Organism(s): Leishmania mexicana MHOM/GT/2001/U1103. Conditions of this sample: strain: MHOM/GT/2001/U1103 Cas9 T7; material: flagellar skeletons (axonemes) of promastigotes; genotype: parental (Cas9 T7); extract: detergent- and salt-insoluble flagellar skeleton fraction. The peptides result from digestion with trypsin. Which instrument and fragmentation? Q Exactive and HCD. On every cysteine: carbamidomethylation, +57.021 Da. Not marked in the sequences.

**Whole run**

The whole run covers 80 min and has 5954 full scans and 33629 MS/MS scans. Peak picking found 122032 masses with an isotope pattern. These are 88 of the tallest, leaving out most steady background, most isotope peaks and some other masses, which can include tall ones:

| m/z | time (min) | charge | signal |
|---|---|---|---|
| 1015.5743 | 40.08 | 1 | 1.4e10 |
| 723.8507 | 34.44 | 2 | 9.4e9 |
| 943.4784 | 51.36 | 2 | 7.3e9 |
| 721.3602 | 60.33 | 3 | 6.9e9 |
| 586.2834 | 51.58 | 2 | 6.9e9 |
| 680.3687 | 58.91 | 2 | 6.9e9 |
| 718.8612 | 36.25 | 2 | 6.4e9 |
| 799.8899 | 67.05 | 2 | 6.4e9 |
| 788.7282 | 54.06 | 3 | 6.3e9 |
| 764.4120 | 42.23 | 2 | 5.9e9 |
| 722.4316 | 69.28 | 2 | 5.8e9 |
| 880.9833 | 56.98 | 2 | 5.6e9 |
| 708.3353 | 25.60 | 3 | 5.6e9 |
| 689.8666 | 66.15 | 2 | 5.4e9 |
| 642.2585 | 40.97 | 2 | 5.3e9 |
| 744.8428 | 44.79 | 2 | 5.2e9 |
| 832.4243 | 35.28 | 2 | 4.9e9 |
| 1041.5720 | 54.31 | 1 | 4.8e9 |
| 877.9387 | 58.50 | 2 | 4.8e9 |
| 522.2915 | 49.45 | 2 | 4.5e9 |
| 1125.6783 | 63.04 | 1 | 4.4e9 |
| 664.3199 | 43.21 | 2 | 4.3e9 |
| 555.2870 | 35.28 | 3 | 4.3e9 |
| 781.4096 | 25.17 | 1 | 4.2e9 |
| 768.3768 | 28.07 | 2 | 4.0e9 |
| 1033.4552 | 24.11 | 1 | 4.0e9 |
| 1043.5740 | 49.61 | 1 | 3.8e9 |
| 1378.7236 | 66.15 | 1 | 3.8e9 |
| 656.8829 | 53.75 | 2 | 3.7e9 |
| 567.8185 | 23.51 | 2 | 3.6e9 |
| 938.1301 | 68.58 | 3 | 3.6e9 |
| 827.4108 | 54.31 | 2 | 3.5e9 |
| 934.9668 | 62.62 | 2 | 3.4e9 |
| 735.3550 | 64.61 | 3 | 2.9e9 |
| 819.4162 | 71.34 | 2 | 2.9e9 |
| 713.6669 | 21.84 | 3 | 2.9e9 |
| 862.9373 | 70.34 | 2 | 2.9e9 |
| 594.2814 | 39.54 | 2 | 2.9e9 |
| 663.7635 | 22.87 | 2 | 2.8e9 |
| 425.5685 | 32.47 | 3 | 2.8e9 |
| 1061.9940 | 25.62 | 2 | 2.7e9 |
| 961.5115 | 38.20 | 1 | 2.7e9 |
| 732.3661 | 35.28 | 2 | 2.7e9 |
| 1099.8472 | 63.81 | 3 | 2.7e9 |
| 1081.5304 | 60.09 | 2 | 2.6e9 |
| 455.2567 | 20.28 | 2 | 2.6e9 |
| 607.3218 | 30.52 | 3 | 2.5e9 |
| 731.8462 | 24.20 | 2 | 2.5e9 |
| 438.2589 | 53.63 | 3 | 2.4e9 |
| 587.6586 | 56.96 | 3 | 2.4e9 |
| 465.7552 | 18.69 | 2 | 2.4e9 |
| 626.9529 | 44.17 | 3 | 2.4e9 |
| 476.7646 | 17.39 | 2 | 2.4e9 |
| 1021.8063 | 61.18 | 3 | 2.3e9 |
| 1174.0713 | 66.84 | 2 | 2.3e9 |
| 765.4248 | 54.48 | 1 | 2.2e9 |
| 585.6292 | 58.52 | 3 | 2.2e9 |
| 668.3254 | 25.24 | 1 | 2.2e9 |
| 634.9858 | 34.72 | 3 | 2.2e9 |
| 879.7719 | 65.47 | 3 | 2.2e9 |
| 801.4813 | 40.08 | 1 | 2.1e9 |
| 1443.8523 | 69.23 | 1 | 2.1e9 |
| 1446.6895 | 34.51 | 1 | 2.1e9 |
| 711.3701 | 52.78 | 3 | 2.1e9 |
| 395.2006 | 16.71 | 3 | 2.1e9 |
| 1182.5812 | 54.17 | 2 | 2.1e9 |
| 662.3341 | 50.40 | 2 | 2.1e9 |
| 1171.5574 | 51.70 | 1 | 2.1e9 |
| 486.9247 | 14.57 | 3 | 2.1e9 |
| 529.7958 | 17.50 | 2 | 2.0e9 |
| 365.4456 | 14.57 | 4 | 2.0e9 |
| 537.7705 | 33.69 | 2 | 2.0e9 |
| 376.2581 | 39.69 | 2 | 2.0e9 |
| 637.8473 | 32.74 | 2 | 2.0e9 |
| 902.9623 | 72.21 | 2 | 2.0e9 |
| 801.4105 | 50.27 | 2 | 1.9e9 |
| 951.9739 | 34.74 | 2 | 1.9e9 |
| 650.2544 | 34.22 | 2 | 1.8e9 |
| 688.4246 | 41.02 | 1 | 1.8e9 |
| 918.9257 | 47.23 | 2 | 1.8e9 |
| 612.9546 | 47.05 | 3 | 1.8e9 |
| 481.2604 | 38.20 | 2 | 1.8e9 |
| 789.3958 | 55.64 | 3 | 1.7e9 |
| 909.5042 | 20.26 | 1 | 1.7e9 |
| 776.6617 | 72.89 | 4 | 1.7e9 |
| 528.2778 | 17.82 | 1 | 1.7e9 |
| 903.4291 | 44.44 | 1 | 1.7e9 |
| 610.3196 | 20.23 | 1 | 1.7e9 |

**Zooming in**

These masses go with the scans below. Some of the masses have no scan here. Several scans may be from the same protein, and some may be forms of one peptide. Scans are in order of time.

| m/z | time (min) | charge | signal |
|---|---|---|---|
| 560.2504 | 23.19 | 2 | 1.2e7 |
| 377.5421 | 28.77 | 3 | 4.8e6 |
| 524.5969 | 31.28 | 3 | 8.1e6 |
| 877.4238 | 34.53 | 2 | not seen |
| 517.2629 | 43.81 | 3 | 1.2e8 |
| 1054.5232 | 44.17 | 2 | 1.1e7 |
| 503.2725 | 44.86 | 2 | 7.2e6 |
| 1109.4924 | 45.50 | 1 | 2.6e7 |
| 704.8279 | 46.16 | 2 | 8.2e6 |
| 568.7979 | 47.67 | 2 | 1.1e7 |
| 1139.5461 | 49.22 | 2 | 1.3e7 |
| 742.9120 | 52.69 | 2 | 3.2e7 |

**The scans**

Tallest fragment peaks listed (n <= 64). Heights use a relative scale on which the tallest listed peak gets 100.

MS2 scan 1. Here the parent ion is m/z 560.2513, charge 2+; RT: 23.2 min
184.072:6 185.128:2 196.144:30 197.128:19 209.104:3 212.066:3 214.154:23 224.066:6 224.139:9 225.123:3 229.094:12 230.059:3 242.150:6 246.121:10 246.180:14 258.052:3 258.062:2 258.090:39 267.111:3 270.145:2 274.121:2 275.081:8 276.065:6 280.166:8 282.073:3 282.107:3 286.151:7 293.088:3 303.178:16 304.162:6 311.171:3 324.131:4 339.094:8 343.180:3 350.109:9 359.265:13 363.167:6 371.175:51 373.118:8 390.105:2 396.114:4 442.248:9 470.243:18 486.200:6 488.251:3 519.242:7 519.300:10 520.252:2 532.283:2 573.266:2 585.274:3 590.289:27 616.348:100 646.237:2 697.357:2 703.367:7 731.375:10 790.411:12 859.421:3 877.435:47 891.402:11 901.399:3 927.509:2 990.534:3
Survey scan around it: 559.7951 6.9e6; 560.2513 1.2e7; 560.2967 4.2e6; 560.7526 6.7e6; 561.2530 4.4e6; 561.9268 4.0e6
Potential peptides:
#1 GGNCDPCLVK 99%
Protein: fumarate reductase (NADH) (LMXM_34_1180, E9B5Z7)
Peak identities: b3-NH3 (212.066) | b3 (229.094) | y2 (246.180) | y3 (359.265) | PCL internal (371.175) | CDP internal (373.118) | NCD internal (390.105) | PCLV internal (470.243) | DPCL internal (486.200) | y4 (519.300) | y5 (616.348) | y6 (731.375) | y7 (891.402)

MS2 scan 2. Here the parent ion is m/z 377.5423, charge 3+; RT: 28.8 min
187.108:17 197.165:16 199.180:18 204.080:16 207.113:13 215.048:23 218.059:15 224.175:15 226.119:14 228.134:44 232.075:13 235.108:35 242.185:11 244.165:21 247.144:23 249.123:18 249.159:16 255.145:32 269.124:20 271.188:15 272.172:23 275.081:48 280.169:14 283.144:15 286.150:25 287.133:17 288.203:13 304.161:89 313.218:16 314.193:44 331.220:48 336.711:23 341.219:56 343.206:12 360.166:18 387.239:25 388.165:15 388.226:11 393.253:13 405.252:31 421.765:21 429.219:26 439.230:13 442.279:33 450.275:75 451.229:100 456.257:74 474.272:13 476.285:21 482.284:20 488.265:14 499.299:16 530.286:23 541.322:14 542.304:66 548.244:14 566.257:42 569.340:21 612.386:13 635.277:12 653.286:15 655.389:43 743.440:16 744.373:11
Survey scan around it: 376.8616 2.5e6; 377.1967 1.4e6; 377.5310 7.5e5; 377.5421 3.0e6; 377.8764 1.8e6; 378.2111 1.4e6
Potential peptides:
#1 ACGGLIIDRR 99%
Protein: fumarate reductase (NADH) (LMXM_34_1180, E9B5Z7)
Peak identities: a2 (204.080) | GGL internal (228.134) | b2 (232.075) | CGG internal (275.081) | y4²⁺ (280.169) | y2-NH3 (314.193) | y2 (331.220) | y5²⁺ (336.711) | GGLI internal (341.219) | CGGL internal (388.165) | y6²⁺ (393.253) | y7²⁺ (421.765) | y3-NH3 (429.219) | y8²⁺ (450.275) | y9²⁺ (530.286) | y4-H2O (541.322) | y4-NH3 (542.304) | y5-NH3 (655.389)

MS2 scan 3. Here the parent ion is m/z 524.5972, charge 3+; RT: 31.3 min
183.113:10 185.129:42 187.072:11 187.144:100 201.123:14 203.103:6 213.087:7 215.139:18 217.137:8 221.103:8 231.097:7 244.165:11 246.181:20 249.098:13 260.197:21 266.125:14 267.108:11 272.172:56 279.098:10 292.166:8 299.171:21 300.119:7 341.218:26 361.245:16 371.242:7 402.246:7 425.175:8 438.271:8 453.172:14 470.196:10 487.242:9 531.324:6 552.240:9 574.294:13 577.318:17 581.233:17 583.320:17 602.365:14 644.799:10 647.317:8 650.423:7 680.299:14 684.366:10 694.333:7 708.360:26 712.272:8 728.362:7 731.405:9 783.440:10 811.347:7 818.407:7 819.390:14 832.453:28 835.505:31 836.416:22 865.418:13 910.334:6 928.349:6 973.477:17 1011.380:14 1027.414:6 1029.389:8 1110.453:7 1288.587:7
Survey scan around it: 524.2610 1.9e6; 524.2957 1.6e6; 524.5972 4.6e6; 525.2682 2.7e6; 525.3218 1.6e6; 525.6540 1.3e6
Potential peptides:
#1 LAVGEEHQMSETLK 99%
Protein: fumarate reductase (NADH) (LMXM_34_1180, E9B5Z7)
Peak identities: b2 (185.129) | y2 (260.197) | b4 (341.218) | y3 (361.245) | GEEH internal (453.172) | y8²⁺ (487.242) | y5 (577.318) | y11²⁺ (644.799) | y12²⁺ (694.333) | y6 (708.360) | y7-H2O (818.407) | y7-NH3 (819.390) | y7 (836.416) | y8 (973.477) | y11 (1288.587)

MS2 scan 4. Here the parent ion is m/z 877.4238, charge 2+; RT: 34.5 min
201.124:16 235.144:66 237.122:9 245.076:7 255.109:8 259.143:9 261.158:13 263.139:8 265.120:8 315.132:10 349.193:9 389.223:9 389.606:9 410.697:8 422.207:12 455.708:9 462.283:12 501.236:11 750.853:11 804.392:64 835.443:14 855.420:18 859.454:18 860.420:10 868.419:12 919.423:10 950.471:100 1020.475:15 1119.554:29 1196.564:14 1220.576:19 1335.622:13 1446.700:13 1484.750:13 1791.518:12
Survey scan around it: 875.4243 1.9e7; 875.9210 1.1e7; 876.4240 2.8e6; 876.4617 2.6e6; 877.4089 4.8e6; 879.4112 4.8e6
Potential peptides:
#1 YVRDTVTDYTTYTR 99%
Protein: fumarate reductase (NADH) (LMXM_34_1180, E9B5Z7)
Peak identities: TV internal (201.124) | a2 (235.144) | y2-NH3 (259.143) | b2 (263.139) | YT internal (265.120) | y3-NH3 (422.207) | y6 (804.392) | b7 (835.443) | parent-H2O²⁺ (868.419) | y7 (919.423) | b8 (950.471) | y8 (1020.475) | y9 (1119.554) | b10-H2O (1196.564) | y10 (1220.576) | y11 (1335.622)

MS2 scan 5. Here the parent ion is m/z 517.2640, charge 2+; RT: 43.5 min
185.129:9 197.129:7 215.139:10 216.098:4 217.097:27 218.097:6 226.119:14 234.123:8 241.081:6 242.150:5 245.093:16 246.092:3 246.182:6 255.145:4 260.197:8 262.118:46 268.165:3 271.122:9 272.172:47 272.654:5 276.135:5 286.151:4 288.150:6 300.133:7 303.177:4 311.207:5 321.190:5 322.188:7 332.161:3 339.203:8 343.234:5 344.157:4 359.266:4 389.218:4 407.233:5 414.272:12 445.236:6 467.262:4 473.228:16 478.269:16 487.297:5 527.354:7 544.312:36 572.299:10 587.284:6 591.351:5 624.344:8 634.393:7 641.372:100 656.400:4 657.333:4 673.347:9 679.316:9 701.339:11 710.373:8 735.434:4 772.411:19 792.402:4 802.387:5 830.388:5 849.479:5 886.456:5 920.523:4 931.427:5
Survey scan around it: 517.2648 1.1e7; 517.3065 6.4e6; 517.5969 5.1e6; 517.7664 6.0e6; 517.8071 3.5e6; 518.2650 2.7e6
Potential peptides:
#1 FNMPGALQR 99%
Protein: fumarate reductase (NADH) (LMXM_34_1180, E9B5Z7)
Peak identities: PGA internal (226.119) | a2 (234.123) | GAL internal (242.150) | b2-NH3 (245.093) | b2 (262.118) | y2-NH3 (286.151) | y2 (303.177) | y6²⁺ (321.190) | PGAL internal (339.203) | PGALQ internal (467.262) | y4 (487.297) | y6-NH3 (624.344) | y6 (641.372) | y7 (772.411) | y8 (886.456)
Looks chimeric with: MRQGVEEELAM[Oxidation]LK/3 at m/z 517.26, with y2 (260.197) | b2 (288.150) | y3 (407.233) | b4 (473.228) | y4 (478.269) | b5 (572.299) | y5 (591.351) | b6 (701.339)

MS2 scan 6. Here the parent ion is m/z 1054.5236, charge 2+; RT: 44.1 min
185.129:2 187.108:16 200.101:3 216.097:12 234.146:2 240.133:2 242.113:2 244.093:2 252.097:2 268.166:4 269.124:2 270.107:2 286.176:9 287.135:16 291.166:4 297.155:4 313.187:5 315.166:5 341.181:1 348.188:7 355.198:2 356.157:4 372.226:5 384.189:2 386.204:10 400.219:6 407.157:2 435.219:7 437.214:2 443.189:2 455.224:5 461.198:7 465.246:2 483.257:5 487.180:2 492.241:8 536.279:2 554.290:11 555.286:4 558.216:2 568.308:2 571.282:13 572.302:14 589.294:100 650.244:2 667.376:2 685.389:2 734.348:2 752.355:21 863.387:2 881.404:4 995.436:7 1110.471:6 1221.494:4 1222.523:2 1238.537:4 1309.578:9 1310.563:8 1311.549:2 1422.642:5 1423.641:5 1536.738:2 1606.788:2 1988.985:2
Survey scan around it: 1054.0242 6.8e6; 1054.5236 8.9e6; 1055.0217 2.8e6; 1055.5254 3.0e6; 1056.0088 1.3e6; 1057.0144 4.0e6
Potential peptides:
#1 SVVSQAIIAQDNEYPGSGGSK with an M+1 precursor 99%
Protein: fumarate reductase (NADH) (LMXM_34_1180, E9B5Z7)
Peak identities: AI internal (185.129) | b2 (187.108) | QA internal (200.101) | SQ internal (216.097) | y2 (234.146) | PGS internal (242.113) | QD internal (244.093) | b3-H2O (268.166) | SQA-H2O internal (269.124) | b3 (286.176) | SQA internal (287.135) | y3 (291.166) | VSQ-H2O internal (297.155) | QAI internal (313.187) | VSQ internal (315.166) | y4 (348.188) | b4-H2O (355.198) | PGSGG internal (356.157) | VSQA internal (386.204) | SQAI internal (400.219) | NEY internal (407.157) | y5 (435.219) | PGSGGS internal (443.189) | b5-H2O (483.257) | QDNE internal (487.180) | y6 (492.241) | b6-H2O (554.290) | b6-NH3 (555.286) | y7-H2O (571.282) | b6 (572.302) | y7 (589.294) | b7-H2O (667.376) | b7 (685.389) | y8-H2O (734.348) | y8 (752.355) | y9-H2O (863.387) | y9 (881.404) | y10 (995.436) | y11 (1110.471) | y12-NH3 (1221.494) | y12 (1238.537) | y13 (1309.578) | y14 (1422.642) | y14 iso1 (1423.641) | y16 (1606.788)

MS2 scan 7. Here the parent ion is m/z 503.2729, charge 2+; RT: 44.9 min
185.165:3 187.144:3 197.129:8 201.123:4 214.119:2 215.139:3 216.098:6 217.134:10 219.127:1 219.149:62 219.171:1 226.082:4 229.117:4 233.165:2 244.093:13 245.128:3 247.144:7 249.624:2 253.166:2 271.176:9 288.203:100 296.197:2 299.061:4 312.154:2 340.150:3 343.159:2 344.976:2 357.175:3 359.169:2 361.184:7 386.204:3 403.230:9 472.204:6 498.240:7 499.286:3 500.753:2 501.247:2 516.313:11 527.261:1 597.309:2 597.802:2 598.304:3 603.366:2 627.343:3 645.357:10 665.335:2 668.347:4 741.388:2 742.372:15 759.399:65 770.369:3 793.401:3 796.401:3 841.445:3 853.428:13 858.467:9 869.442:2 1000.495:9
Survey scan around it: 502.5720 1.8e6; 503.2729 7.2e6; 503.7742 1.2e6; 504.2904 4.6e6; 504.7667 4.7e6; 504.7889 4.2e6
Potential peptides:
#1 FVNELDLR 99%
Protein: fumarate reductase (NADH) (LMXM_34_1180, E9B5Z7)
Peak identities: LD-CO internal (201.123) | VN internal (214.119) | NE-CO internal (216.098) | a2 (219.149) | NE-H2O internal (226.082) | LD internal (229.117) | NE internal (244.093) | b2 (247.144) | y2-NH3 (271.176) | y2 (288.203) | VNE internal (343.159) | NEL internal (357.175) | b3 (361.184) | y3-NH3 (386.204) | y3 (403.230) | NELD internal (472.204) | y4-NH3 (499.286) | y4 (516.313) | y5-H2O (627.343) | y5 (645.357) | y6-H2O (741.388) | y6-NH3 (742.372) | y6 (759.399) | y7-NH3 (841.445) | y7 (858.467)

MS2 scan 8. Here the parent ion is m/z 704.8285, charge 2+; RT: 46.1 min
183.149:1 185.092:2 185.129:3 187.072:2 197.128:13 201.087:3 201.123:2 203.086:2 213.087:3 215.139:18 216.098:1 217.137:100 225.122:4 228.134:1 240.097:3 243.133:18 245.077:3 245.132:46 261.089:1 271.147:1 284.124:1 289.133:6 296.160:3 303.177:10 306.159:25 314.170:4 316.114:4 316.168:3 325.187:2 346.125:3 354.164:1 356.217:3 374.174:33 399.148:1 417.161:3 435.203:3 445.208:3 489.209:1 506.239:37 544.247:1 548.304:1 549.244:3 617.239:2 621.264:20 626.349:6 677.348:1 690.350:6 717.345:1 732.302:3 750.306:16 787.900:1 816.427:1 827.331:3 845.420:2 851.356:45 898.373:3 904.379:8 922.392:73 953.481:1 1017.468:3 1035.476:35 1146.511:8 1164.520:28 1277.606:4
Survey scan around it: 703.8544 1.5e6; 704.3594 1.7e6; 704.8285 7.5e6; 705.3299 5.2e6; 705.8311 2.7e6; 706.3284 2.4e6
Potential peptides:
#1 MLEIATEDAEMR 99%
Protein: fumarate reductase (NADH) (LMXM_34_1180, E9B5Z7)
Peak identities: IA internal (185.129) | DA internal (187.072) | AE internal (201.087) | LE-CO internal (215.139) | a2 (217.137) | LE-H2O internal (225.122) | LE internal (243.133) | ED internal (245.077) | b2 (245.132) | EM internal (261.089) | y2-NH3 (289.133) | EIA-H2O internal (296.160) | y2 (306.159) | EIA internal (314.170) | EDA internal (316.114) | TED internal (346.125) | LEI internal (356.217) | b3 (374.174) | ATED internal (417.161) | y3 (435.203) | y4-NH3 (489.209) | y4 (506.239) | y5 (621.264) | y6-H2O (732.302) | y6 (750.306) | y7 (851.356) | y8-H2O (904.379) | y8 (922.392) | y9-H2O (1017.468) | y9 (1035.476) | y10-H2O (1146.511) | y10 (1164.520) | y11 (1277.606)

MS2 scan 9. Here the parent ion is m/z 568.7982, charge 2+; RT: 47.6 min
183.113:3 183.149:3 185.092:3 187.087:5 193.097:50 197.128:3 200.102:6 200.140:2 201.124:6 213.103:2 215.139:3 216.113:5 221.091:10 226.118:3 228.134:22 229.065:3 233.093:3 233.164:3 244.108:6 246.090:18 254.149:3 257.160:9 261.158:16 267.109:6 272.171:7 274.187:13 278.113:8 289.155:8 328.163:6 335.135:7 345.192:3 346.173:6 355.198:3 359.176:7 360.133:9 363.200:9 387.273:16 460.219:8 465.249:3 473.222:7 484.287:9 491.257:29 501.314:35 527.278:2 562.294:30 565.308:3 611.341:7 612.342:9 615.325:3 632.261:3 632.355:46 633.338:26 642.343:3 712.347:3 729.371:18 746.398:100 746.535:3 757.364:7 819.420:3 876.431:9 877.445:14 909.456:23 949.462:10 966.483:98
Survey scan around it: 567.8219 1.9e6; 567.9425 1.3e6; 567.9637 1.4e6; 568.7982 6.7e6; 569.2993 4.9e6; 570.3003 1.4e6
Potential peptides:
#1 GLGYNMNLVR 99%
Protein: fumarate reductase (NADH) (LMXM_34_1180, E9B5Z7)
Peak identities: GY-CO internal (193.097) | a3 (200.140) | GY internal (221.091) | b3 (228.134) | NM internal (246.090) | y2-NH3 (257.160) | y2 (274.187) | YN internal (278.113) | GYN internal (335.135) | MNL internal (359.176) | NMN internal (360.133) | y3 (387.273) | y4-NH3 (484.287) | y4 (501.314) | y5-NH3 (615.325) | y5 (632.355) | y6-NH3 (729.371) | y6 (746.398) | y7 (909.456) | y8-NH3 (949.462) | y8 (966.483)

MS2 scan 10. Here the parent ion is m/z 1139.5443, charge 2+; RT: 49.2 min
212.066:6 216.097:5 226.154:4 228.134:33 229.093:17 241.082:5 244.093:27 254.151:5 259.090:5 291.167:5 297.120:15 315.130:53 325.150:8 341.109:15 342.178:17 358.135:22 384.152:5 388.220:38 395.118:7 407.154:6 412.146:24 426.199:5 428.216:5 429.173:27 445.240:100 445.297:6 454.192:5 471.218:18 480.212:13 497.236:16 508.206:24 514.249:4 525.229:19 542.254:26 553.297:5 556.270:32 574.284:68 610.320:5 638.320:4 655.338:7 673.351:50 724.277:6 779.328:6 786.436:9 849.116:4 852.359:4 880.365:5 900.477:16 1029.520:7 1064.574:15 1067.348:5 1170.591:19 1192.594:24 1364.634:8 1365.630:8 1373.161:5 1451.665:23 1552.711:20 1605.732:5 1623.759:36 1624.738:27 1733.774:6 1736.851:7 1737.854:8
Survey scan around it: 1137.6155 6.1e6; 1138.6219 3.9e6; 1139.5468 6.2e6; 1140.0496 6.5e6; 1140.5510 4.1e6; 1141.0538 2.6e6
Potential peptides:
#1 LNNEAIATSGDYENLVEGPGSK 99%
Protein: fumarate reductase (NADH) (LMXM_34_1180, E9B5Z7)
Peak identities: NE-CO internal (216.097) | b2 (228.134) | NN internal (229.093) | NE internal (244.093) | y3 (291.167) | NEA-H2O internal (297.120) | NEA internal (315.130) | b3-NH3 (325.150) | b3 (342.178) | NNE internal (358.135) | y4 (388.220) | YEN internal (407.154) | y5-NH3 (428.216) | NNEA internal (429.173) | y5 (445.240) | b4-NH3 (454.192) | b4 (471.218) | b5-NH3 (525.229) | b5 (542.254) | y6-H2O (556.270) | y6 (574.284) | b6-NH3 (638.320) | b6 (655.338) | y7 (673.351) | y8 (786.436) | y9 (900.477) | y10 (1029.520) | y11 (1192.594) | y13 (1364.634) | y13 iso1 (1365.630) | y14 (1451.665) | y15 (1552.711) | b15 (1605.732) | y16 (1623.759) | y17 (1736.851) | y17 iso1 (1737.854)

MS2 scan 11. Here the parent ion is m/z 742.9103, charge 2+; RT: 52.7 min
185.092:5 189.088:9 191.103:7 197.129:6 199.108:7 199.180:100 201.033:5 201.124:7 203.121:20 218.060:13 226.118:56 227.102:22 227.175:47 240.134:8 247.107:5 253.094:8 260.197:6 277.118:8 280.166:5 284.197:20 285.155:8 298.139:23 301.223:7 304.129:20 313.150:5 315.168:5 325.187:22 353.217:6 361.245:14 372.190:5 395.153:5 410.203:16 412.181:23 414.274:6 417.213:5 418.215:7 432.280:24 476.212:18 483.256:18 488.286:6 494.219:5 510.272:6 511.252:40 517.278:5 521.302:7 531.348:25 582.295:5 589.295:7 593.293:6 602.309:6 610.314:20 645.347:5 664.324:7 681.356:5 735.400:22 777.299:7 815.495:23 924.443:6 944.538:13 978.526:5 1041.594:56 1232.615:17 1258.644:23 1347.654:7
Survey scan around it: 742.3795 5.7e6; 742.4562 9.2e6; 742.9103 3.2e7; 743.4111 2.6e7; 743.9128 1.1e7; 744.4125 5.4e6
Potential peptides:
#1 LIGCPEANVVATLK 99%
Protein: fumarate reductase (NADH) (LMXM_34_1180, E9B5Z7)
Peak identities: a2 (199.180) | b2 (227.175) | y2 (260.197) | b3 (284.197) | ANV internal (285.155) | PEA internal (298.139) | y3 (361.245) | PEAN internal (412.181) | y4-H2O (414.274) | y4 (432.280) | PEANV internal (511.252) | y10²⁺ (521.302) | y5 (531.348) | y8 (815.495) | y9 (944.538) | y10 (1041.594) | y12 (1258.644)

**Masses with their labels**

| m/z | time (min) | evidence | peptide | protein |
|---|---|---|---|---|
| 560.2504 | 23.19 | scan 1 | GGNCDPCLVK | fumarate reductase (NADH) (E9B5Z7) |
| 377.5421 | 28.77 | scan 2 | ACGGLIIDRR | fumarate reductase (NADH) (E9B5Z7) |
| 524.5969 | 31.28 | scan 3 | LAVGEEHQMSETLK | fumarate reductase (NADH) (E9B5Z7) |
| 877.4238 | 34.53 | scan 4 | YVRDTVTDYTTYTR | fumarate reductase (NADH) (E9B5Z7) |
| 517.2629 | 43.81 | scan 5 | FNMPGALQR | fumarate reductase (NADH) (E9B5Z7) |
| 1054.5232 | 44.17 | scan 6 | SVVSQAIIAQDNEYPGSGGSK with an M+1 precursor | fumarate reductase (NADH) (E9B5Z7) |
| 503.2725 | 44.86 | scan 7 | FVNELDLR | fumarate reductase (NADH) (E9B5Z7) |
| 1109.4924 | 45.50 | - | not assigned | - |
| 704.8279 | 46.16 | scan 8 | MLEIATEDAEMR | fumarate reductase (NADH) (E9B5Z7) |
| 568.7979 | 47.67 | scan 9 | GLGYNMNLVR | fumarate reductase (NADH) (E9B5Z7) |
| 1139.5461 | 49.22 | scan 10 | LNNEAIATSGDYENLVEGPGSK | fumarate reductase (NADH) (E9B5Z7) |
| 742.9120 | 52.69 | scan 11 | LIGCPEANVVATLK | fumarate reductase (NADH) (E9B5Z7) |

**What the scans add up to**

- Scans 1, 2, 3, 4, 5, 6, 7, 8, 9, 10 and 11: 11 peptides of fumarate reductase (NADH) (LMXM_34_1180, E9B5Z7). These scans cover residues 103-116, 266-287, 346-359, 367-378, 463-472, 683-711, 752-765, 912-920, 984-993 and 1126-1135 of its 1147 residues.